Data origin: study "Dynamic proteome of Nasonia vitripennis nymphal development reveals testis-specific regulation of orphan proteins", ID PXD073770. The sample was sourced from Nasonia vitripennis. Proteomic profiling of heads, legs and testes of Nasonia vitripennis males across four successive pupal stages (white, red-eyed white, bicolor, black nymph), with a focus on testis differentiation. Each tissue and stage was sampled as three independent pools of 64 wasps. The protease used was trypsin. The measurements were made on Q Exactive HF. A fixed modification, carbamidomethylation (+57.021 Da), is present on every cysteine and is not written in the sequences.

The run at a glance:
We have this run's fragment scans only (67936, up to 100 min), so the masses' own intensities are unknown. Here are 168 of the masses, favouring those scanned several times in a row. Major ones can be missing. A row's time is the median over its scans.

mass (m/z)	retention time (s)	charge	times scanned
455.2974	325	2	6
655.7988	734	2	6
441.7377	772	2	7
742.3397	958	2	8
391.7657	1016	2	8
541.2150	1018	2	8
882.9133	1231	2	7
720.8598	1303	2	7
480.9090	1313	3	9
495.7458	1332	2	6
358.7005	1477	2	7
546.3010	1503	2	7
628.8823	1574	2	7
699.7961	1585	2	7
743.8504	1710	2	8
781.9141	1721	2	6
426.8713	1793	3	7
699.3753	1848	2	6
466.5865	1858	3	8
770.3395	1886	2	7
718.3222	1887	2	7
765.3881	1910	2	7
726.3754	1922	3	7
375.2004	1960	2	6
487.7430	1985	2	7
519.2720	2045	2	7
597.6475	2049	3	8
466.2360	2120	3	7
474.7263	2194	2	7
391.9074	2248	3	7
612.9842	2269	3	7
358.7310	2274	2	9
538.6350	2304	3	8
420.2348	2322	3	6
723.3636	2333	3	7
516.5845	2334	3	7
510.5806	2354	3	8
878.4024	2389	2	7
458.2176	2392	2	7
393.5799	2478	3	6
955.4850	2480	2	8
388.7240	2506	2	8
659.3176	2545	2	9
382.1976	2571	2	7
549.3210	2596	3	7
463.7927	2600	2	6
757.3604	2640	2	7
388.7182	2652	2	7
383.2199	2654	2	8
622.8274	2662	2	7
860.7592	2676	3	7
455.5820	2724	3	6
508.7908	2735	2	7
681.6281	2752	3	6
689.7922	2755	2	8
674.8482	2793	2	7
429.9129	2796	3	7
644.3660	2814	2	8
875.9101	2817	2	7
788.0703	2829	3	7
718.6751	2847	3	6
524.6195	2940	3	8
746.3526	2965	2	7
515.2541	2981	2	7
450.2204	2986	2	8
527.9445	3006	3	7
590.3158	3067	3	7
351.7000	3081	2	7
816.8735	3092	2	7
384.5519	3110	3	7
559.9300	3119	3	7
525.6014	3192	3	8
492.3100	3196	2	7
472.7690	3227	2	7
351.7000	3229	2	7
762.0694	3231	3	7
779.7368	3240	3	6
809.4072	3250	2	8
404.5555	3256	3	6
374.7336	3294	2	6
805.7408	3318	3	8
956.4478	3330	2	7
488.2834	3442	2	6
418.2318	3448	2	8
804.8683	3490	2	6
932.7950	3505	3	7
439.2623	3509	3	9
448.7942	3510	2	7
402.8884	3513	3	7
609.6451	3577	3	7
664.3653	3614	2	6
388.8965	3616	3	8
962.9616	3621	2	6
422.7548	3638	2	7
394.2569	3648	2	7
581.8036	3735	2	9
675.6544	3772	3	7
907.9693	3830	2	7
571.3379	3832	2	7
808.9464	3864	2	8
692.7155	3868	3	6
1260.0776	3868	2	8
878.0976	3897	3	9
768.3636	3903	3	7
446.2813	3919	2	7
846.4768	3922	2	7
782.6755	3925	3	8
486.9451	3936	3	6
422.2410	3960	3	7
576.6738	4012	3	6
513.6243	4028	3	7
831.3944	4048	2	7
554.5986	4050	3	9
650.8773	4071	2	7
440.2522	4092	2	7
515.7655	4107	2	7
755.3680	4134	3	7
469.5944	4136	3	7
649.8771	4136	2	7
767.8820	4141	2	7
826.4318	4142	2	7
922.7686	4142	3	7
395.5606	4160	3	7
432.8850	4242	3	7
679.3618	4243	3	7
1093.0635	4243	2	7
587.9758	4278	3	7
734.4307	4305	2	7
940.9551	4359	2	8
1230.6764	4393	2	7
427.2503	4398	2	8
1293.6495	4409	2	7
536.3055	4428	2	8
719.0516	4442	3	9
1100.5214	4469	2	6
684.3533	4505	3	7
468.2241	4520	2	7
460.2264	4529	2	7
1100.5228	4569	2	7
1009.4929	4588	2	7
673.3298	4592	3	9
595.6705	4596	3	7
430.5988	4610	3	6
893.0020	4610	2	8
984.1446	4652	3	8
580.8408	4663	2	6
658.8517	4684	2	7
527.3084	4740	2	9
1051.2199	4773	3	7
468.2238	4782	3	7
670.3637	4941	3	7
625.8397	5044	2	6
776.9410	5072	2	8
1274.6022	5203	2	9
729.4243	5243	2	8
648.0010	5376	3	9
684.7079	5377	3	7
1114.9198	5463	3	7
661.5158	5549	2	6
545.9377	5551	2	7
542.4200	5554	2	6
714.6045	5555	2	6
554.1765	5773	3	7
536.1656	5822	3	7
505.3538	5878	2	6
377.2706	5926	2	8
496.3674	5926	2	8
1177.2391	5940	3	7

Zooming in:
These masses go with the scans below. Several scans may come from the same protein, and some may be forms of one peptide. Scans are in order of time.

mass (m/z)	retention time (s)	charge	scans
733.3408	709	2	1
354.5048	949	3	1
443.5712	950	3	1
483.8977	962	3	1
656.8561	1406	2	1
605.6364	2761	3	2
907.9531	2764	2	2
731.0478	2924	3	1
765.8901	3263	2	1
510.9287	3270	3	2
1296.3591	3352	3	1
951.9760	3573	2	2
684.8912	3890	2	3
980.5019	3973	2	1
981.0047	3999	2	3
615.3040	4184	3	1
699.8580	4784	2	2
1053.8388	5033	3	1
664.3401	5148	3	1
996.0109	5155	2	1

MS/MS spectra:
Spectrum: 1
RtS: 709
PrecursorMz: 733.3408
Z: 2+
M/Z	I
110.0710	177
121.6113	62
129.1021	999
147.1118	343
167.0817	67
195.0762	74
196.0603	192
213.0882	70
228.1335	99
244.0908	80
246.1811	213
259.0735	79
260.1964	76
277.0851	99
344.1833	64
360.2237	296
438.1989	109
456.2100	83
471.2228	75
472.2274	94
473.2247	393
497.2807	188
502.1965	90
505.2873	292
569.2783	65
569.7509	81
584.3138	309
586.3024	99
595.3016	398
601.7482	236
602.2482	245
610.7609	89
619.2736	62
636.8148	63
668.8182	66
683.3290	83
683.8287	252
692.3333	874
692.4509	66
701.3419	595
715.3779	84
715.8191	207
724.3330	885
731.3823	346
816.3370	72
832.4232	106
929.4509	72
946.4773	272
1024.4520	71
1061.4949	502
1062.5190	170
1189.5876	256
Fragment annotation:
| m/z | ion |
|---|---|
| 110.07 | H immonium |
| 129.10 | y1-H2O |
| 147.11 | y1 |
| 213.09 | b2-CH4SO |
| 246.18 | y2 |
| 259.07 | b2-H2O |
| 277.09 | b2 |
| 360.22 | y3 |
| 456.21 | b4-CH4SO |
| 497.28 | y4 |
| 502.20 | b4-H2O |
| 584.31 | y5 |
| 586.30 | y10-H2O++ |
| 595.30 | y10++ |
| 601.75 | b10-H2O++ |
| 602.25 | b10-NH3++ |
| 610.76 | b10++ |
| 636.81 | y11-CH4SO++ |
| 668.82 | y11++ |
| 701.34 | precursor-CH4SO++ |
| 724.33 | precursor-H2O++ |
| 731.38 | y6 |
| 832.42 | y7 |
| 929.45 | y8-NH3 |
| 946.48 | y8 |
| 1061.49 | y9 |
| 1189.59 | y10 |
Top hit: EM(ox)KDNTFSHNVK (prob. 99%)
From: Probable enoyl-CoA hydratase, mitochondrial (A0A7M7PYG9)

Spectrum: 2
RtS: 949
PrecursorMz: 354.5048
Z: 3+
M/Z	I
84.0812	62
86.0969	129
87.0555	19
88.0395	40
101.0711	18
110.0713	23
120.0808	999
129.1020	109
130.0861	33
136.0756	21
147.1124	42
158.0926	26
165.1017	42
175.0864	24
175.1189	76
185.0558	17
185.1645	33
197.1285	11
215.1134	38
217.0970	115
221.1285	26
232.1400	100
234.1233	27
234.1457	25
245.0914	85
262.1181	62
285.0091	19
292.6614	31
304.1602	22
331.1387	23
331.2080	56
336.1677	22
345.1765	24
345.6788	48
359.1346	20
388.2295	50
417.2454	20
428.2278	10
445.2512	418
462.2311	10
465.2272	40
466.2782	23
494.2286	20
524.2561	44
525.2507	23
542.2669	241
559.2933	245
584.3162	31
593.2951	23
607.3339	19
Fragment annotation:
| m/z | ion |
|---|---|
| 84.08 | K-NH3 immonium |
| 87.06 | N immonium |
| 88.04 | a1 |
| 110.07 | H immonium |
| 120.08 | F immonium |
| 129.10 | y1-H2O |
| 130.09 | y1-NH3 |
| 147.11 | y1 |
| 292.66 | y5++ |
| 465.23 | y8-NH3++ |
| 584.32 | y5 |
Top hit: DNTFSHNVK (prob. 85%)
From: Probable enoyl-CoA hydratase, mitochondrial (A0A7M7PYG9)

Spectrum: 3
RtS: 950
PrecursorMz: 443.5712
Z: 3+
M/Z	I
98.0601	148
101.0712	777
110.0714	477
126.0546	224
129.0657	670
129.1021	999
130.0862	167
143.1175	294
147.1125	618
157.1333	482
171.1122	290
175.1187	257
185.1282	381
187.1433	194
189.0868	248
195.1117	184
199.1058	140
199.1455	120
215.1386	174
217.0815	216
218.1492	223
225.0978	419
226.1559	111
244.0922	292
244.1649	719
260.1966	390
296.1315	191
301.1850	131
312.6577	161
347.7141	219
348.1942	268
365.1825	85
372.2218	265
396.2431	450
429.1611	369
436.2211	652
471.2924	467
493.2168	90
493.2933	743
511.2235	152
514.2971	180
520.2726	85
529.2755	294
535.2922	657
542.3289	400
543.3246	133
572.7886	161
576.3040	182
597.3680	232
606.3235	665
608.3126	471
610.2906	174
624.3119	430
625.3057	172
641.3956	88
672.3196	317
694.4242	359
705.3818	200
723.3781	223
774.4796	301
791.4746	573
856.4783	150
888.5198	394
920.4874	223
Fragment annotation:
| m/z | ion |
|---|---|
| 101.07 | Q immonium |
| 110.07 | H immonium |
| 129.10 | y1-H2O |
| 130.09 | y1-NH3 |
| 147.11 | y1 |
| 157.13 | a2 |
| 185.13 | b2 |
| 218.15 | y2 |
| 244.16 | a3 |
| 301.19 | y3-CH4SO |
| 312.66 | b6++ |
| 365.18 | y3 |
| 436.22 | y4 |
| 471.29 | y5-CH4SO |
| 520.27 | y10-H2O++ |
| 529.28 | y10++ |
| 535.29 | y5 |
| 542.33 | y6-CH4SO |
| 572.79 | y11++ |
| 606.32 | y6 |
| 608.31 | y12++ |
| 624.31 | b6 |
| 641.40 | y7-CH4SO |
| 723.38 | b7 |
| 920.49 | y9 |
Top hit: IASHSQVAVAM(ox)AK (prob. 99%)
From: Probable enoyl-CoA hydratase, mitochondrial (A0A7M7PYG9)
Apparently also in the isolation window: GADTPPPPPKQPK/3 at m/z 443.91, with b2 129.07, b3 244.09, y3 372.22, y5 597.37, y6 694.42, y7 791.47

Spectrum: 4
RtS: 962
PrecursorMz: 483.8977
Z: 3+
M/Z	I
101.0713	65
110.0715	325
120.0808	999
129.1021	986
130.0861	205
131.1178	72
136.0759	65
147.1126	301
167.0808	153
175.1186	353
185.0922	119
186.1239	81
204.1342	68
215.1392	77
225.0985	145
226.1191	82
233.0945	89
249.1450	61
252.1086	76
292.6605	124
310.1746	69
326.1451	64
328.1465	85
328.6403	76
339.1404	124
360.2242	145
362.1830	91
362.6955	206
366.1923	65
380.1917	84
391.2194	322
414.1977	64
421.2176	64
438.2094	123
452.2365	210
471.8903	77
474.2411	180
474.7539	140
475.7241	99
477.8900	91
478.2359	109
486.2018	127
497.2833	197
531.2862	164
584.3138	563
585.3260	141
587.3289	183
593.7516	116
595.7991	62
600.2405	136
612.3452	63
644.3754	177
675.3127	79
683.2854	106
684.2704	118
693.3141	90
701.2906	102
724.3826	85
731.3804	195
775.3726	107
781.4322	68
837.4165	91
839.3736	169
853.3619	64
Against scan 1, the neutral mass is about 16.00 Da lighter. Recurring here: that scan's y1, y3, y4, y5 and y6.
Fragment annotation:
| m/z | ion |
|---|---|
| 110.07 | H immonium |
| 120.08 | F immonium |
| 129.10 | y1-H2O |
| 130.09 | y1-NH3 |
| 147.11 | y1 |
| 233.09 | a2 |
| 249.15 | y4++ |
| 292.66 | y5++ |
| 339.14 | internal SHN |
| 360.22 | y3 |
| 366.19 | y6++ |
| 438.21 | internal SHNV |
| 477.89 | precursor-H2O+++ |
| 486.20 | b4-H2O |
| 497.28 | y4 |
| 584.31 | y5 |
| 593.75 | b10-H2O++ |
| 600.24 | b5-H2O |
| 701.29 | b6-H2O |
| 731.38 | y6 |
Top hit: EMKDNTFSHNVK (prob. 90%)
From: Probable enoyl-CoA hydratase, mitochondrial (A0A7M7PYG9)

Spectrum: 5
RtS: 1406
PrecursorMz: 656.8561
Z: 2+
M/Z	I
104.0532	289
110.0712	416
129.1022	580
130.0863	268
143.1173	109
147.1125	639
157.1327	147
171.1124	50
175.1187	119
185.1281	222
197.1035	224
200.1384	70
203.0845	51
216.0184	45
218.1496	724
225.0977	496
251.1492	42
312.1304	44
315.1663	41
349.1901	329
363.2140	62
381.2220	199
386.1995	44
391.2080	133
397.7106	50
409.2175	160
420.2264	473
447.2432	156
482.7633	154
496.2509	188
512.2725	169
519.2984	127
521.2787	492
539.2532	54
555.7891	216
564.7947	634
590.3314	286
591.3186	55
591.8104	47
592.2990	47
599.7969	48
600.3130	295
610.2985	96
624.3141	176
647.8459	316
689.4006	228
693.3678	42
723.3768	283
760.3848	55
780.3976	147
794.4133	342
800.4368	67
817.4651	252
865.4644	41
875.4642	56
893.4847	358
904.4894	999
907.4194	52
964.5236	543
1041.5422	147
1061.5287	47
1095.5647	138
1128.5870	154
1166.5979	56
Against scan 3, this peptide measures about 15.99 Da lighter. Recurring here: that scan's b2, b6, b7, y1 and y2. Shifted by that mass: that scan's y3 to 349.19, y4 to 420.23, y5 to 519.30, y6 to 590.33, y9 to 904.49.
Fragment annotation:
| m/z | ion |
|---|---|
| 104.05 | M immonium |
| 110.07 | H immonium |
| 129.10 | y1-H2O |
| 130.09 | y1-NH3 |
| 143.12 | internal VA-CO |
| 147.11 | y1 |
| 157.13 | a2 |
| 171.11 | internal VA |
| 185.13 | b2 |
| 197.10 | internal SH-CO |
| 200.14 | y2-H2O |
| 203.08 | internal AM |
| 218.15 | y2 |
| 225.10 | internal SH |
| 312.13 | internal SHS |
| 315.17 | internal SQV |
| 349.19 | y3 |
| 381.22 | a4 |
| 391.21 | b4-H2O |
| 397.71 | b8++ |
| 409.22 | b4 |
| 420.23 | y4 |
| 447.24 | b9++ |
| 482.76 | b10++ |
| 496.25 | b5 |
| 512.27 | y10-H2O++ |
| 519.30 | y5 |
| 521.28 | y10++ |
| 555.79 | y11-H2O++ |
| 564.79 | y11++ |
| 590.33 | y6 |
| 600.31 | y12++ |
| 624.31 | b6 |
| 647.85 | precursor-H2O++ |
| 689.40 | y7 |
| 723.38 | b7 |
| 794.41 | b8 |
| 800.44 | y8-NH3 |
| 817.47 | y8 |
| 875.46 | b9-H2O |
| 893.48 | b9 |
| 904.49 | y9 |
| 964.52 | b10 |
| 1041.54 | y10 |
| 1095.56 | b11 |
| 1128.59 | y11 |
| 1166.60 | b12 |
Top hit: IASHSQVAVAMAK (prob. 99%)
From: Probable enoyl-CoA hydratase, mitochondrial (A0A7M7PYG9)

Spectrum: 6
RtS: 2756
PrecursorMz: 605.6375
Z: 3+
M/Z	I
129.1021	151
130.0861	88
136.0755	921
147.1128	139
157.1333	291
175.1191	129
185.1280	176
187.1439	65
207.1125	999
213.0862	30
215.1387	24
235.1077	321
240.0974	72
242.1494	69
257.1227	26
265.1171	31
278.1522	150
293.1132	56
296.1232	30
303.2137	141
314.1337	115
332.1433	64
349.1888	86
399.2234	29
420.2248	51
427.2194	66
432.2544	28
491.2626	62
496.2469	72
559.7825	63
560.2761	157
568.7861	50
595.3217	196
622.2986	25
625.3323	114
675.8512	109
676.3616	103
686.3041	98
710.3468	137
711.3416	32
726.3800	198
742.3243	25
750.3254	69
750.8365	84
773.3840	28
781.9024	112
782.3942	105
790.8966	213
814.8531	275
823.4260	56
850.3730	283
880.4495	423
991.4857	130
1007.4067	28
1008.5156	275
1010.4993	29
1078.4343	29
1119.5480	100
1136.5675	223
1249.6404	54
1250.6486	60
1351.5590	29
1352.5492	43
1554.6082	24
Fragment annotation:
| m/z | ion |
|---|---|
| 136.08 | Y immonium |
| 175.12 | y1 |
| 187.14 | internal TL-CO |
| 207.11 | a2 |
| 215.14 | internal TL |
| 235.11 | b2 |
| 242.15 | internal LQ |
| 257.12 | internal QQ |
| 265.12 | internal YE-CO |
| 293.11 | internal YE |
| 303.21 | y2 |
| 314.13 | internal ETT-H2O |
| 332.14 | internal ETT |
| 432.25 | y3 |
| 496.25 | y8-NH3++ |
| 559.78 | y9-H2O++ |
| 560.28 | y9-NH3++ |
| 568.79 | y9++ |
| 595.32 | y4 |
| 625.33 | y10++ |
| 675.85 | y11++ |
| 710.35 | y5 |
| 726.38 | y12++ |
| 781.90 | y13-H2O++ |
| 782.39 | y13-NH3++ |
| 790.90 | y13++ |
| 823.43 | y6 |
| 880.45 | y7 |
| 991.49 | y8-NH3 |
| 1008.52 | y8 |
| 1119.55 | y9-NH3 |
| 1136.57 | y9 |
| 1249.64 | y10 |
| 1250.65 | y10 13C |
Top hit: AYETTLQQGLDYEKR (prob. 99%)
From: Probable enoyl-CoA hydratase, mitochondrial (A0A7M7PYG9)

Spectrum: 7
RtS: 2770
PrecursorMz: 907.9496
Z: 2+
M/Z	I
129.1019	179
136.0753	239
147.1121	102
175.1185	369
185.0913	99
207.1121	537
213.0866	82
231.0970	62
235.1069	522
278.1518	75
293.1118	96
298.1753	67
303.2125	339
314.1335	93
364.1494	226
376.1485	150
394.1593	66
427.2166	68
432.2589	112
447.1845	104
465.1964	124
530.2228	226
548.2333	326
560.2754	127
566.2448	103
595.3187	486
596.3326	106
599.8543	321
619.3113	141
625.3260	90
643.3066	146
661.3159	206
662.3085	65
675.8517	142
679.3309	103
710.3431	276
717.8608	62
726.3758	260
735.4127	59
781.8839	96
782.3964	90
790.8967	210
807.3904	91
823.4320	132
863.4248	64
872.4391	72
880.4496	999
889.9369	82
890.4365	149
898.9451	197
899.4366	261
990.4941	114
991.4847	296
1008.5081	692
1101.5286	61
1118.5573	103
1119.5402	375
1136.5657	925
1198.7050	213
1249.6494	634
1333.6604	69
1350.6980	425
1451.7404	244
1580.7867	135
The same neutral mass as scan 6, in a different charge state and at about the same time. Shared peaks include that scan's y7, y8, y9, y10, y10++, y11++, y12++ and y13++.
Fragment annotation:
| m/z | ion |
|---|---|
| 136.08 | Y immonium |
| 175.12 | y1 |
| 207.11 | a2 |
| 213.09 | internal ET-H2O |
| 231.10 | internal ET |
| 235.11 | b2 |
| 293.11 | internal YE |
| 303.21 | y2 |
| 364.15 | b3 |
| 376.15 | internal YET-H2O |
| 394.16 | internal YET |
| 432.26 | y3 |
| 447.18 | b4-H2O |
| 465.20 | b4 |
| 548.23 | b5-H2O |
| 560.28 | y9-NH3++ |
| 566.24 | b5 |
| 595.32 | y4 |
| 625.33 | y10++ |
| 661.32 | b6-H2O |
| 675.85 | y11++ |
| 679.33 | b6 |
| 710.34 | y5 |
| 717.86 | y12-NH3++ |
| 726.38 | y12++ |
| 790.90 | y13++ |
| 807.39 | b7 |
| 823.43 | y6 |
| 863.42 | y7-NH3 |
| 880.45 | y7 |
| 898.95 | precursor-H2O++ |
| 899.44 | precursor-NH3++ |
| 990.49 | y8-H2O |
| 991.48 | y8-NH3 |
| 1008.51 | y8 |
| 1118.56 | y9-H2O |
| 1119.54 | y9-NH3 |
| 1136.57 | y9 |
| 1249.65 | y10 |
| 1333.66 | y11-NH3 |
| 1350.70 | y11 |
| 1451.74 | y12 |
| 1580.79 | y13 |
Top hit: AYETTLQQGLDYEKR (prob. 99%)
From: Probable enoyl-CoA hydratase, mitochondrial (A0A7M7PYG9)

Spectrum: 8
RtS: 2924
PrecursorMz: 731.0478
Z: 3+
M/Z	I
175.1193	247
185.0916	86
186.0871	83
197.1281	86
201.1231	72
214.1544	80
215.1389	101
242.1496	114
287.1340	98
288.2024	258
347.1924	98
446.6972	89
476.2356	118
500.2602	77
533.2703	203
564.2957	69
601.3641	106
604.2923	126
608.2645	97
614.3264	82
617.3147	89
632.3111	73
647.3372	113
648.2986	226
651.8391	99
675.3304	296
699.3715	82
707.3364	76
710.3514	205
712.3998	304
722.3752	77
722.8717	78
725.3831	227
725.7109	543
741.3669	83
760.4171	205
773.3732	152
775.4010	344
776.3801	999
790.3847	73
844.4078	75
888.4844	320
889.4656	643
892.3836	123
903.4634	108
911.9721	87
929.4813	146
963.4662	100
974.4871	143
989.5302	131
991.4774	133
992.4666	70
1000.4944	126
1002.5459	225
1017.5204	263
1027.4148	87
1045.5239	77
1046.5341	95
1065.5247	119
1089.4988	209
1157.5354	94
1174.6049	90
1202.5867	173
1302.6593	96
Fragment annotation:
| m/z | ion |
|---|---|
| 186.09 | internal GQ |
| 197.13 | internal LT-H2O |
| 214.15 | internal QI-CO |
| 215.14 | internal LT |
| 242.15 | internal QI |
| 287.13 | internal TGQ |
| 347.19 | y3 |
| 476.24 | y4 |
| 500.26 | y9-H2O++ |
| 604.29 | y5 |
| 651.84 | b12++ |
| 675.33 | y6 |
| 699.37 | b13-H2O++ |
| 775.40 | b7 |
| 776.38 | y7 |
| 888.48 | b8 |
| 889.47 | y8 |
| 989.53 | b9 |
| 1000.49 | y9-NH3 |
| 1017.52 | y9 |
| 1174.60 | b11 |
| 1202.59 | y11 |
| 1302.66 | b12 |
Top hit: SKAM(ox)EIVLTGQQITAQEAEK (prob. 99%)
From: Probable enoyl-CoA hydratase, mitochondrial (A0A7M7PYG9)

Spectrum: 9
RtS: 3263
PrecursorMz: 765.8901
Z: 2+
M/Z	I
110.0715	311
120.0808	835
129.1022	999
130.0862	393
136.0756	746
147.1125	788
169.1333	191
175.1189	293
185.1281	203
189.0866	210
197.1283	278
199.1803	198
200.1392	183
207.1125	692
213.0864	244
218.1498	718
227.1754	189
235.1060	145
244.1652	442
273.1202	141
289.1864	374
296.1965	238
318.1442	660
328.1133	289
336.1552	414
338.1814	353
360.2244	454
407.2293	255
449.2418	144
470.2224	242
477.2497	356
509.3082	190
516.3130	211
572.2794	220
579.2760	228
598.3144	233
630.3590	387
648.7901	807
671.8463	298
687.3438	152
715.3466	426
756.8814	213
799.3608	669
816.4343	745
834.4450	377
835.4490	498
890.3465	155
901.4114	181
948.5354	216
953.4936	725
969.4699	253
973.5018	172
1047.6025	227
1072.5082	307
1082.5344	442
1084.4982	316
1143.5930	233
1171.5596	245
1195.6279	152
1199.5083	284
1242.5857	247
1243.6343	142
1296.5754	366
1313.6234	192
Fragment annotation:
| m/z | ion |
|---|---|
| 110.07 | H immonium |
| 120.08 | F immonium |
| 129.10 | y1-H2O |
| 130.09 | y1-NH3 |
| 147.11 | y1 |
| 189.09 | b2 |
| 200.14 | y2-H2O |
| 218.15 | y2 |
| 289.19 | y3 |
| 318.14 | b3-H2O |
| 336.16 | b3 |
| 360.22 | y4 |
| 449.24 | b4 |
| 477.25 | y9++ |
| 516.31 | y6 |
| 598.31 | y11++ |
| 630.36 | y7 |
| 671.85 | y12++ |
| 687.34 | a6 |
| 715.35 | b6 |
| 756.88 | precursor-H2O++ |
| 816.43 | y8 |
| 901.41 | b7 |
| 953.49 | y9 |
| 1082.53 | y10 |
| 1171.56 | b10 |
| 1195.63 | y11 |
| 1242.59 | b11 |
| 1313.62 | b12 |
Top hit: TSFLEHWNGVAAAK (prob. 99%)
From: Probable enoyl-CoA hydratase, mitochondrial (A0A7M7PYG9)
Apparently also in the isolation window: AYPDDGLGYGDYPK/2 at m/z 765.84, with b2 235.11, y2 244.17, y3 407.23, y5 579.28, y7 799.36, y9 969.47, y10 1084.50, y12 1296.58

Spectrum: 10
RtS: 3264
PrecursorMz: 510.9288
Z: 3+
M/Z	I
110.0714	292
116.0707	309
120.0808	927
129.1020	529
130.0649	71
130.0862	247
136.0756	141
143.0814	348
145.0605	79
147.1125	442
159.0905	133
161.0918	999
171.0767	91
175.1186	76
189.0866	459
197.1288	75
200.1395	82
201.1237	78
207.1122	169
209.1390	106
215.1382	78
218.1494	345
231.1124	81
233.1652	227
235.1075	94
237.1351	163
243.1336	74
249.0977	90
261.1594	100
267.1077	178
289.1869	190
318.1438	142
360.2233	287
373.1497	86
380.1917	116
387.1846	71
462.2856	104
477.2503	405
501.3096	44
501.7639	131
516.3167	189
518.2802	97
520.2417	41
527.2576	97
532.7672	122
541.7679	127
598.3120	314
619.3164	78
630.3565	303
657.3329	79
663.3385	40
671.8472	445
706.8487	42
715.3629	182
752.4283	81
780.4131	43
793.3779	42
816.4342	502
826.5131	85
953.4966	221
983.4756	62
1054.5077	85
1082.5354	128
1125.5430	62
The same neutral mass as scan 9, at another charge and at about the same time. The peaks in common include scan 9's y6, y7, y8, y9, y9++, y10, y11++ and y12++.
Fragment annotation:
| m/z | ion |
|---|---|
| 110.07 | H immonium |
| 120.08 | F immonium |
| 129.10 | y1-H2O |
| 130.09 | y1-NH3 |
| 143.08 | internal AA |
| 147.11 | y1 |
| 159.09 | W immonium |
| 161.09 | a2 |
| 171.08 | b2-H2O |
| 189.09 | b2 |
| 200.14 | y2-H2O |
| 201.12 | y2-NH3 |
| 207.11 | internal SF-CO |
| 215.14 | internal LE-CO |
| 218.15 | y2 |
| 233.17 | internal FL-CO |
| 235.11 | internal SF |
| 243.13 | internal LE |
| 249.10 | internal EH-H2O |
| 261.16 | internal FL |
| 267.11 | internal EH |
| 289.19 | y3 |
| 318.14 | b3-H2O |
| 360.22 | y4 |
| 380.19 | internal LEH |
| 477.25 | y9++ |
| 516.32 | y6 |
| 527.26 | internal FLEH |
| 532.77 | y10-H2O++ |
| 541.77 | y10++ |
| 598.31 | y11++ |
| 630.36 | y7 |
| 663.34 | y12-NH3++ |
| 671.85 | y12++ |
| 706.85 | y13-NH3++ |
| 715.36 | y13++ |
| 816.43 | y8 |
| 953.50 | y9 |
| 1082.54 | y10 |
Top hit: TSFLEHWNGVAAAK (prob. 99%)
From: Probable enoyl-CoA hydratase, mitochondrial (A0A7M7PYG9)

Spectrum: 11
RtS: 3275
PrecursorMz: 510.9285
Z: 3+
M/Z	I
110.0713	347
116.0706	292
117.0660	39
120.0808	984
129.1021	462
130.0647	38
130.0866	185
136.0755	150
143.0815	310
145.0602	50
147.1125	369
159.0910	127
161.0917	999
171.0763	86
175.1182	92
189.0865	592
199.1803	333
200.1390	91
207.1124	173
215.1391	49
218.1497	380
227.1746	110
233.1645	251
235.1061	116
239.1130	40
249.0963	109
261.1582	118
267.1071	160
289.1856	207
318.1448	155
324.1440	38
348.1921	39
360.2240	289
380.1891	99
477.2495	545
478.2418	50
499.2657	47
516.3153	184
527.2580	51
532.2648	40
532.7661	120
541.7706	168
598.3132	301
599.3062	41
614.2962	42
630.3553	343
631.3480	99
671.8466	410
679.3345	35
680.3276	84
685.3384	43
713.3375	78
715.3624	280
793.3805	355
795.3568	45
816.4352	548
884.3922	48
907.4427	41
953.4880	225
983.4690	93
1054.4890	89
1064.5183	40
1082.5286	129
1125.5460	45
The same precursor as scan 10 and at about the same time. The peaks in common include scan 10's y8, y9, y9++, y10, y10++, y11++, y12++ and y13++.
Fragment annotation:
| m/z | ion |
|---|---|
| 110.07 | H immonium |
| 120.08 | F immonium |
| 129.10 | y1-H2O |
| 130.09 | y1-NH3 |
| 143.08 | internal AA |
| 147.11 | y1 |
| 159.09 | W immonium |
| 161.09 | a2 |
| 171.08 | b2-H2O |
| 189.09 | b2 |
| 200.14 | y2-H2O |
| 207.11 | internal SF-CO |
| 218.15 | y2 |
| 233.16 | internal FL-CO |
| 235.11 | internal SF |
| 239.11 | internal EH-CO |
| 249.10 | internal EH-H2O |
| 261.16 | internal FL |
| 267.11 | internal EH |
| 289.19 | y3 |
| 318.14 | b3-H2O |
| 324.14 | internal HW |
| 348.19 | internal SFL |
| 360.22 | y4 |
| 380.19 | internal LEH |
| 477.25 | y9++ |
| 516.32 | y6 |
| 527.26 | internal FLEH |
| 532.77 | y10-H2O++ |
| 541.77 | y10++ |
| 598.31 | y11++ |
| 630.36 | y7 |
| 671.85 | y12++ |
| 715.36 | y13++ |
| 816.44 | y8 |
| 953.49 | y9 |
| 1064.52 | y10-H2O |
| 1082.53 | y10 |
Top hit: TSFLEHWNGVAAAK (prob. 99%)
From: Probable enoyl-CoA hydratase, mitochondrial (A0A7M7PYG9)

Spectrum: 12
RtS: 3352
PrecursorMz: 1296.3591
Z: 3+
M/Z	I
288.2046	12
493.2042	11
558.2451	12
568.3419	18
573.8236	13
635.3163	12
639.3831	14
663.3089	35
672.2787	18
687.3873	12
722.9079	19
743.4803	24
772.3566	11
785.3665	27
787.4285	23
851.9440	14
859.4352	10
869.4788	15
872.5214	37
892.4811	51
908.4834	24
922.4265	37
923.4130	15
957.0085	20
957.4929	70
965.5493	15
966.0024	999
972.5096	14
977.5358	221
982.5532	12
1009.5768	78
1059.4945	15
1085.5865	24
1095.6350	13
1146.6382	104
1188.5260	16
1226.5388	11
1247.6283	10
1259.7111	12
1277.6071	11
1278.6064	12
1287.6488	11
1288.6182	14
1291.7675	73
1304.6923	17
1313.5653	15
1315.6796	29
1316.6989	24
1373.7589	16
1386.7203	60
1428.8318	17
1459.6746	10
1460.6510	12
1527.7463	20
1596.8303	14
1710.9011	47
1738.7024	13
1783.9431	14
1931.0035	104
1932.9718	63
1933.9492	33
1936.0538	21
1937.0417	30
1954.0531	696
Fragment annotation: no assignments
Top hit: no reliable match

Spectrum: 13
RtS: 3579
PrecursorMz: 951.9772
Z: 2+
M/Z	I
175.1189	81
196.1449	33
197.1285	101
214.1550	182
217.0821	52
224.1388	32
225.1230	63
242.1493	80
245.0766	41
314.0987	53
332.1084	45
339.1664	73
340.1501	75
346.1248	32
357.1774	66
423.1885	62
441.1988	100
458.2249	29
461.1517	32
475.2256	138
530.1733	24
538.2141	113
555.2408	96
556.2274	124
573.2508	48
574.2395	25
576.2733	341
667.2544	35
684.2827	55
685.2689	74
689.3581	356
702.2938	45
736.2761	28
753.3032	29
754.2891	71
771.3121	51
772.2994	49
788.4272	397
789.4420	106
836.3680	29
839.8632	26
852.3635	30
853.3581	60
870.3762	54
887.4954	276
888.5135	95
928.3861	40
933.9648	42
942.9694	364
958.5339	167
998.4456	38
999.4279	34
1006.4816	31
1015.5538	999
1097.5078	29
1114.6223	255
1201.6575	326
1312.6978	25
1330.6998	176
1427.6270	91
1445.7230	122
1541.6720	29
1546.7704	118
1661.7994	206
Fragment annotation:
| m/z | ion |
|---|---|
| 175.12 | y1 |
| 214.16 | a2 |
| 217.08 | internal DT |
| 224.14 | b2-H2O |
| 225.12 | b2-NH3 |
| 242.15 | b2 |
| 245.08 | internal DE |
| 314.10 | internal DTD-H2O |
| 332.11 | internal DTD |
| 339.17 | b3-H2O |
| 340.15 | b3-NH3 |
| 346.12 | internal TDE |
| 357.18 | b3 |
| 441.20 | b4-NH3 |
| 458.22 | b4 |
| 461.15 | internal DTDE |
| 475.23 | y4 |
| 555.24 | b5-H2O |
| 556.23 | b5-NH3 |
| 573.25 | b5 |
| 576.27 | y5 |
| 684.28 | b6-H2O |
| 685.27 | b6-NH3 |
| 689.36 | y6 |
| 702.29 | b6 |
| 771.31 | b7-H2O |
| 772.30 | b7-NH3 |
| 788.43 | y7 |
| 870.38 | b8-H2O |
| 887.50 | y8 |
| 928.39 | b9-NH3 |
| 942.97 | precursor-H2O++ |
| 958.53 | y9 |
| 998.45 | b10-H2O |
| 999.43 | b10-NH3 |
| 1015.55 | y10 |
| 1097.51 | b11-H2O |
| 1114.62 | y11 |
| 1201.66 | y12 |
| 1312.70 | y13-H2O |
| 1330.70 | y13 |
| 1445.72 | y14 |
| 1546.77 | y15 |
| 1661.80 | y16 |
Top hit: QLDTDESVGAVVITGNER (prob. 99%)
From: Probable enoyl-CoA hydratase, mitochondrial (A0A7M7PYG9)

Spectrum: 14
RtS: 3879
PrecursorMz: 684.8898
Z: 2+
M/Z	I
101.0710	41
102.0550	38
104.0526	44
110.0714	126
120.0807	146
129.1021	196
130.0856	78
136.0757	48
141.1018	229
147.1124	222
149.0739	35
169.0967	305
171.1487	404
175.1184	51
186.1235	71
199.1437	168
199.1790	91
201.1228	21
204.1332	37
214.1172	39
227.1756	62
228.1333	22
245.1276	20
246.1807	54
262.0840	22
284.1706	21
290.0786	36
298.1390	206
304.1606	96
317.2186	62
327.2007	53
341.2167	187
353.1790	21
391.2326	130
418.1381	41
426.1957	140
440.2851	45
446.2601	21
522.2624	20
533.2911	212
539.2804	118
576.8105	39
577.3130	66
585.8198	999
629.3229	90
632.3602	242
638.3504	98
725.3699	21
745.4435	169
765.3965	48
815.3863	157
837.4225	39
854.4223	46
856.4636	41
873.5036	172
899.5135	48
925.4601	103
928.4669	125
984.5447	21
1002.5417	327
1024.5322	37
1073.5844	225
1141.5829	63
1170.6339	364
Fragment annotation:
| m/z | ion |
|---|---|
| 101.07 | Q immonium |
| 102.06 | E immonium |
| 129.10 | y1-H2O |
| 130.09 | y1-NH3 |
| 141.10 | internal PA-CO |
| 147.11 | y1 |
| 169.10 | internal PA |
| 171.15 | a2 |
| 199.14 | b2 |
| 246.18 | y2 |
| 298.14 | internal PAE |
| 317.22 | y3 |
| 341.22 | internal QLV |
| 426.20 | internal PAEQ |
| 446.26 | y4 |
| 533.29 | y5 |
| 539.28 | internal PAEQL |
| 576.81 | y11-H2O++ |
| 577.31 | y11-NH3++ |
| 585.82 | y11++ |
| 632.36 | y6 |
| 638.35 | internal PAEQLV |
| 745.44 | y7 |
| 873.50 | y8 |
| 1002.54 | y9 |
| 1073.58 | y10 |
| 1170.63 | y11 |
Top hit: VVPAEQLVSEAVK (prob. 99%)
From: Probable enoyl-CoA hydratase, mitochondrial (A0A7M7PYG9)

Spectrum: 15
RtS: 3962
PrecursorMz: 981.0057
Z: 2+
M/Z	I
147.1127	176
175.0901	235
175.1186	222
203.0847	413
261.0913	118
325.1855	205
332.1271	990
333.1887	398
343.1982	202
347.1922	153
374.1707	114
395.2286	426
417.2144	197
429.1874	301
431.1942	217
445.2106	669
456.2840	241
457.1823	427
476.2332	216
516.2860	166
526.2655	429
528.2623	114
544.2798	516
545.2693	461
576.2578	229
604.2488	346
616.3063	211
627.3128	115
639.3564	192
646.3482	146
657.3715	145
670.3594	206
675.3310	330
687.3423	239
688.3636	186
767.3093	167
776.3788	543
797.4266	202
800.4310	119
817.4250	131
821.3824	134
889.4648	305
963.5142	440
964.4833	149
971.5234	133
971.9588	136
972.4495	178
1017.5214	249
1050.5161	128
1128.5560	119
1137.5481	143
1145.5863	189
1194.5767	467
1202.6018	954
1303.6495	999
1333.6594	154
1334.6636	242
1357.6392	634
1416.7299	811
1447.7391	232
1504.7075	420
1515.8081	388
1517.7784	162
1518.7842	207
Fragment annotation:
| m/z | ion |
|---|---|
| 147.11 | y1 |
| 175.09 | a2 |
| 203.08 | b2 |
| 261.09 | internal ME |
| 325.19 | internal QIT-H2O |
| 332.13 | b3 |
| 343.20 | internal QIT |
| 347.19 | y3 |
| 417.21 | a4 |
| 445.21 | b4 |
| 476.23 | y4 |
| 516.29 | a5 |
| 526.27 | b5-H2O |
| 544.28 | b5 |
| 639.36 | b6-H2O |
| 675.33 | y6 |
| 776.38 | y7 |
| 797.43 | b8-H2O |
| 889.46 | y8 |
| 1017.52 | y9 |
| 1128.56 | y10-NH3 |
| 1145.59 | y10 |
| 1202.60 | y11 |
| 1303.65 | y12 |
| 1416.73 | y13 |
| 1515.81 | y14 |
Top hit: AMEIVLTGQQITAQEAEK with an M+1 precursor (prob. 99%)
From: Probable enoyl-CoA hydratase, mitochondrial (A0A7M7PYG9)

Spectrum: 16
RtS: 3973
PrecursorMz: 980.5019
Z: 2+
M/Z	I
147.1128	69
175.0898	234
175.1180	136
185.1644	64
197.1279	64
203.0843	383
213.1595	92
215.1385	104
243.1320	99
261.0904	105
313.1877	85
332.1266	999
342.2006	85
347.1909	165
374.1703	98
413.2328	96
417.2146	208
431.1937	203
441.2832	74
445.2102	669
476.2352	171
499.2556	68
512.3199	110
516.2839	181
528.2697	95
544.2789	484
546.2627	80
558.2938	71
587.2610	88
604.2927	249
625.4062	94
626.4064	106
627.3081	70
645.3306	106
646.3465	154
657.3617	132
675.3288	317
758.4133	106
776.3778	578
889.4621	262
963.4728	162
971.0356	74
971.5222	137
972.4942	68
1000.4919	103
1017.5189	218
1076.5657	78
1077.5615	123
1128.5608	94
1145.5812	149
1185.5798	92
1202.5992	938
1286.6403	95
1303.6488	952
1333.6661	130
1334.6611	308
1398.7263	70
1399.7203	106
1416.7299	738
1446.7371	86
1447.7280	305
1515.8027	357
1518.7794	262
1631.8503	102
Relative to scan 8, the neutral mass is about 231.13 Da lighter. Shared peaks include scan 8's y3, y4, y5, y6, y7, y8, y9 and y11. Shifted by that mass: scan 8's b7 to 544.28 (b5 here), b8 to 657.36 (b6 here), b9 to 758.41 (b7 here).
Fragment annotation:
| m/z | ion |
|---|---|
| 147.11 | y1 |
| 175.09 | a2 |
| 185.16 | internal IV-CO |
| 197.13 | internal LT-H2O |
| 203.08 | b2 |
| 213.16 | internal IV |
| 215.14 | internal LT |
| 243.13 | internal EI |
| 261.09 | internal ME |
| 332.13 | b3 |
| 342.20 | internal EIV |
| 347.19 | y3 |
| 417.21 | a4 |
| 445.21 | b4 |
| 476.24 | y4 |
| 516.28 | a5 |
| 544.28 | b5 |
| 587.26 | y5-NH3 |
| 604.29 | y5 |
| 657.36 | b6 |
| 675.33 | y6 |
| 758.41 | b7 |
| 776.38 | y7 |
| 889.46 | y8 |
| 1000.49 | y9-NH3 |
| 1017.52 | y9 |
| 1128.56 | y10-NH3 |
| 1145.58 | y10 |
| 1185.58 | y11-NH3 |
| 1202.60 | y11 |
| 1303.65 | y12 |
| 1398.73 | y13-H2O |
| 1399.72 | y13-H2O 13C |
| 1416.73 | y13 |
| 1515.80 | y14 |
Top hit: AMEIVLTGQQITAQEAEK (prob. 99%)
From: Probable enoyl-CoA hydratase, mitochondrial (A0A7M7PYG9)

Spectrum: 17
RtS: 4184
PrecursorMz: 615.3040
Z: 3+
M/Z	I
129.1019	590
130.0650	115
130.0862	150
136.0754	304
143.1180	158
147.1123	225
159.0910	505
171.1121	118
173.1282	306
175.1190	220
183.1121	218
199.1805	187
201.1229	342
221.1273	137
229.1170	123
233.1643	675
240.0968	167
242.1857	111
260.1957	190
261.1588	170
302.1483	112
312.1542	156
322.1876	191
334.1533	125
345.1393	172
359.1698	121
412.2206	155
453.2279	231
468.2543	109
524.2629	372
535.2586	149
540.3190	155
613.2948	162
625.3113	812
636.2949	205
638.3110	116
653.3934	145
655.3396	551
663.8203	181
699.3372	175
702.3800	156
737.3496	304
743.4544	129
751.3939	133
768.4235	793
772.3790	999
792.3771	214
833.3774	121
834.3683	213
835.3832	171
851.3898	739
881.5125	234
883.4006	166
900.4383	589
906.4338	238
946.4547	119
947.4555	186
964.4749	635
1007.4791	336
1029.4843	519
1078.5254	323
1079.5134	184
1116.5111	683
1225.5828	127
Fragment annotation:
| m/z | ion |
|---|---|
| 129.10 | y1-H2O |
| 130.09 | y1-NH3 |
| 147.11 | y1 |
| 159.09 | W immonium |
| 233.16 | a2 |
| 261.16 | b2 |
| 359.17 | internal WAT |
| 613.29 | y11++ |
| 663.82 | y12++ |
| 699.34 | y13++ |
| 792.38 | y14++ |
| 906.43 | y8 |
| 1007.48 | y9 |
| 1078.53 | y10 |
| 1225.58 | y11 |
Top hit: LFWATFATADQKEGMK (prob. 99%)
From: Probable enoyl-CoA hydratase, mitochondrial (A0A7M7PYG9)

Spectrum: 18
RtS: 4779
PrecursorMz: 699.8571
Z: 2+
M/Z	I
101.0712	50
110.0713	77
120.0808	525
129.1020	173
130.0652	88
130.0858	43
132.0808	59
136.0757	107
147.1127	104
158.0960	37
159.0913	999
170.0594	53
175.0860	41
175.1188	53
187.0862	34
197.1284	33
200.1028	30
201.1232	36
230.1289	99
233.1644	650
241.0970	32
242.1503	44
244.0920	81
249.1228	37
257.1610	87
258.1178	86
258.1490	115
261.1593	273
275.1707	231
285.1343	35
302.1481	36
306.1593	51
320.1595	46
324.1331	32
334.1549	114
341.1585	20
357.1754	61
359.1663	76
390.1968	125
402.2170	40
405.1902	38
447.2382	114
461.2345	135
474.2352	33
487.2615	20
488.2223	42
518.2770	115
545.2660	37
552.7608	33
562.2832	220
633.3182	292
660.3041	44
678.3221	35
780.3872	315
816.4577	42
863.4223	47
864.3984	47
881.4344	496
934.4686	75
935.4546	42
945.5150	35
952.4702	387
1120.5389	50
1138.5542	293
Compared with scan 17, this peptide measures about 445.19 Da lighter. The peaks in common include scan 17's b2 and y1. Shifted by that mass: scan 17's y8 to 461.23 (y4 here), y9 to 562.28 (y5 here), y11 to 780.39 (y7 here).
Fragment annotation:
| m/z | ion |
|---|---|
| 101.07 | Q immonium |
| 120.08 | F immonium |
| 129.10 | y1-H2O |
| 130.09 | y1-NH3 |
| 147.11 | y1 |
| 159.09 | W immonium |
| 233.16 | a2 |
| 244.09 | internal DQ |
| 249.12 | internal TF |
| 257.16 | y2-H2O |
| 261.16 | b2 |
| 275.17 | y2 |
| 302.15 | internal ATF-H2O |
| 306.16 | internal FW-CO |
| 320.16 | internal ATF |
| 334.15 | internal FW |
| 390.20 | y3 |
| 405.19 | internal FWA |
| 447.24 | b3 |
| 461.23 | y4 |
| 518.28 | b4 |
| 562.28 | y5 |
| 633.32 | y6 |
| 780.39 | y7 |
| 863.42 | y8-H2O |
| 881.43 | y8 |
| 934.47 | y9-H2O |
| 952.47 | y9 |
| 1120.54 | y10-H2O |
| 1138.55 | y10 |
Top hit: LFWATFATADQK (prob. 99%)
From: Probable enoyl-CoA hydratase, mitochondrial (A0A7M7PYG9)

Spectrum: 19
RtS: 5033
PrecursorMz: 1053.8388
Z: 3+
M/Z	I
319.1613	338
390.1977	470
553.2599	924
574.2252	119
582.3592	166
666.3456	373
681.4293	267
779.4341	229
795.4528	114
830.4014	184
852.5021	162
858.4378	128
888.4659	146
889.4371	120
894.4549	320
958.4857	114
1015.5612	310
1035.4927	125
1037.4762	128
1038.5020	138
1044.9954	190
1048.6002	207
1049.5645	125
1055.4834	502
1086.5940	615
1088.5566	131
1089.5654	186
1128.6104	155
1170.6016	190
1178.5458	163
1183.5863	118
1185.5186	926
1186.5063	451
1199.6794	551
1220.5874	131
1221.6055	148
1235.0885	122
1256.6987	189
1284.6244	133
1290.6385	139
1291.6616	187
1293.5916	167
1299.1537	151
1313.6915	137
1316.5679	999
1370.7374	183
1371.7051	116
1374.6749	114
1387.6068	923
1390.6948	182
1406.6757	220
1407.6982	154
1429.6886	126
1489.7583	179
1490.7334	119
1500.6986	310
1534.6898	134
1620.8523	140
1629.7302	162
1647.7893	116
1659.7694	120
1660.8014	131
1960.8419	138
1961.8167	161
Fragment annotation:
| m/z | ion |
|---|---|
| 319.16 | y3 |
| 390.20 | y4 |
| 553.26 | y5 |
| 582.36 | b6 |
| 666.35 | y6 |
| 681.43 | b7 |
| 779.43 | y7 |
| 830.40 | b17++ |
| 852.50 | b9 |
| 894.45 | y8 |
| 1015.56 | b10 |
| 1045.00 | b21-NH3++ |
| 1086.59 | b11 |
| 1185.52 | y10 |
| 1199.68 | b12 |
| 1256.70 | b13 |
| 1316.57 | y11 |
| 1370.74 | b15 |
| 1387.61 | y12 |
| 1500.70 | y13 |
| 1629.73 | y14 |
| 1960.84 | y18 |
Top hit: KPTIAAVNGYALGGGCELAMMCDIIYAGDK (prob. 99%)
From: Probable enoyl-CoA hydratase, mitochondrial (A0A7M7PYG9)

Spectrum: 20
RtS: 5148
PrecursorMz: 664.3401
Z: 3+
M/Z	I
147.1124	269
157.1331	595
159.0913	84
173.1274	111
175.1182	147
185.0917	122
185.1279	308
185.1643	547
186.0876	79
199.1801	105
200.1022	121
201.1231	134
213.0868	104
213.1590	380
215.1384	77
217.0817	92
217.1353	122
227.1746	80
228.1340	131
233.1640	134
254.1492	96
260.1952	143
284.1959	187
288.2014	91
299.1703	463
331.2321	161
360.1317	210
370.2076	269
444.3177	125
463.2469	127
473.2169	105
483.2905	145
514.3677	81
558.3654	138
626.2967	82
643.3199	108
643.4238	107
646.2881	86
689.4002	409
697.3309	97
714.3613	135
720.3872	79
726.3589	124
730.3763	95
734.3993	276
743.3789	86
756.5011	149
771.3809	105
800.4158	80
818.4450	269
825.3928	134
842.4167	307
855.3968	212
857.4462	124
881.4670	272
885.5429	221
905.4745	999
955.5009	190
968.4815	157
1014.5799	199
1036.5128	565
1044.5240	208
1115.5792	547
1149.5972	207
Fragment annotation:
| m/z | ion |
|---|---|
| 147.11 | y1 |
| 157.13 | a2 |
| 185.13 | b2 |
| 186.09 | internal NA |
| 200.10 | internal AQ |
| 217.08 | internal SE |
| 228.13 | internal LN |
| 260.20 | y2 |
| 299.17 | b3 |
| 331.23 | y3 |
| 360.13 | internal CAQ |
| 370.21 | b4 |
| 444.32 | y4 |
| 473.22 | internal LCAQ |
| 483.29 | b5 |
| 626.30 | b6-NH3 |
| 643.32 | b6 |
| 689.40 | y6 |
| 697.33 | b7-NH3 |
| 714.36 | b7 |
| 818.45 | y7 |
| 825.39 | b8-NH3 |
| 842.42 | b8 |
| 905.47 | y8 |
| 955.50 | b9 |
| 1036.51 | y9 |
| 1149.60 | y10 |
Top hit: ALNALCAQLMSEMNLAIK (prob. 99%)
From: Probable enoyl-CoA hydratase, mitochondrial (A0A7M7PYG9)

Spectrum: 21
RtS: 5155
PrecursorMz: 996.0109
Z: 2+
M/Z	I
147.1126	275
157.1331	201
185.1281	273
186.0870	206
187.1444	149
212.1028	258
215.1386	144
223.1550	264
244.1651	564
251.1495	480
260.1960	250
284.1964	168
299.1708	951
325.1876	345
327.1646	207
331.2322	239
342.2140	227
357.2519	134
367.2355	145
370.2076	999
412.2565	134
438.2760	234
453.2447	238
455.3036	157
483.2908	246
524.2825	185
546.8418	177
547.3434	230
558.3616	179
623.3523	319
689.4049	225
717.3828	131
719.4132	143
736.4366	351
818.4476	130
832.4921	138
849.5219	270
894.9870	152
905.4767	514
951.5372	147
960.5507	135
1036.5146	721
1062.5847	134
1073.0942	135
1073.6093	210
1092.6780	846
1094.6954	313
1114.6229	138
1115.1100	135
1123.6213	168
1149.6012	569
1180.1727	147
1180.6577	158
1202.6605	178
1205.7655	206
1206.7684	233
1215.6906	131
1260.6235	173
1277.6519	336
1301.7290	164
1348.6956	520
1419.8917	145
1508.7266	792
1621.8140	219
The same neutral mass as scan 20, at another charge and at about the same time. Recurring here: scan 20's y1, y2, y3, y6, y7, y8, y9 and y10.
Fragment annotation:
| m/z | ion |
|---|---|
| 147.11 | y1 |
| 157.13 | a2 |
| 185.13 | b2 |
| 186.09 | internal NA |
| 260.20 | y2 |
| 299.17 | b3 |
| 331.23 | y3 |
| 342.21 | a4 |
| 370.21 | b4 |
| 412.26 | internal LNAL |
| 483.29 | b5 |
| 558.36 | y5 |
| 689.40 | y6 |
| 818.45 | y7 |
| 905.48 | y8 |
| 1036.51 | y9 |
| 1149.60 | y10 |
| 1260.62 | y11-NH3 |
| 1277.65 | y11 |
| 1348.70 | y12 |
| 1508.73 | y13 |
| 1621.81 | y14 |
Top hit: ALNALCAQLMSEMNLAIK (prob. 99%)
From: Probable enoyl-CoA hydratase, mitochondrial (A0A7M7PYG9)

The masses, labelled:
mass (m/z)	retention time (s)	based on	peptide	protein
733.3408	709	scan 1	EM(ox)KDNTFSHNVK	Probable enoyl-CoA hydratase, mitochondrial (A0A7M7PYG9)
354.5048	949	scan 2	DNTFSHNVK	Probable enoyl-CoA hydratase, mitochondrial (A0A7M7PYG9)
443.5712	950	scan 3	IASHSQVAVAM(ox)AK	Probable enoyl-CoA hydratase, mitochondrial (A0A7M7PYG9)
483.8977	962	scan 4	EMKDNTFSHNVK	Probable enoyl-CoA hydratase, mitochondrial (A0A7M7PYG9)
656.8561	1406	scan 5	IASHSQVAVAMAK	Probable enoyl-CoA hydratase, mitochondrial (A0A7M7PYG9)
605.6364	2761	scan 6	AYETTLQQGLDYEKR	Probable enoyl-CoA hydratase, mitochondrial (A0A7M7PYG9)
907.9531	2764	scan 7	AYETTLQQGLDYEKR	Probable enoyl-CoA hydratase, mitochondrial (A0A7M7PYG9)
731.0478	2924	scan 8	SKAM(ox)EIVLTGQQITAQEAEK	Probable enoyl-CoA hydratase, mitochondrial (A0A7M7PYG9)
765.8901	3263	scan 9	TSFLEHWNGVAAAK	Probable enoyl-CoA hydratase, mitochondrial (A0A7M7PYG9)
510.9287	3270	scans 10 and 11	TSFLEHWNGVAAAK	Probable enoyl-CoA hydratase, mitochondrial (A0A7M7PYG9)
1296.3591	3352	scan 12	unknown	-
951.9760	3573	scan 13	QLDTDESVGAVVITGNER	Probable enoyl-CoA hydratase, mitochondrial (A0A7M7PYG9)
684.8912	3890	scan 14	VVPAEQLVSEAVK	Probable enoyl-CoA hydratase, mitochondrial (A0A7M7PYG9)
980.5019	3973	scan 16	AMEIVLTGQQITAQEAEK	Probable enoyl-CoA hydratase, mitochondrial (A0A7M7PYG9)
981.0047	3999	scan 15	AMEIVLTGQQITAQEAEK with an M+1 precursor	Probable enoyl-CoA hydratase, mitochondrial (A0A7M7PYG9)
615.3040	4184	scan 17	LFWATFATADQKEGMK	Probable enoyl-CoA hydratase, mitochondrial (A0A7M7PYG9)
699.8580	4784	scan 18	LFWATFATADQK	Probable enoyl-CoA hydratase, mitochondrial (A0A7M7PYG9)
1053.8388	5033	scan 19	KPTIAAVNGYALGGGCELAMMCDIIYAGDK	Probable enoyl-CoA hydratase, mitochondrial (A0A7M7PYG9)
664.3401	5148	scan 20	ALNALCAQLMSEMNLAIK	Probable enoyl-CoA hydratase, mitochondrial (A0A7M7PYG9)
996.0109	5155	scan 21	ALNALCAQLMSEMNLAIK	Probable enoyl-CoA hydratase, mitochondrial (A0A7M7PYG9)

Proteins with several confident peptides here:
- Scans 1, 2, 3, 4, 5, 6, 7, 8, 9, 10, 11, 13, 14, 15, 16, 17, 18, 19, 20 and 21: 13 peptides of Probable enoyl-CoA hydratase, mitochondrial (A0A7M7PYG9). These scans cover residues 60-95, 105-160, 189-208, 215-227, 232-244 and 250-280 of its 293 residues.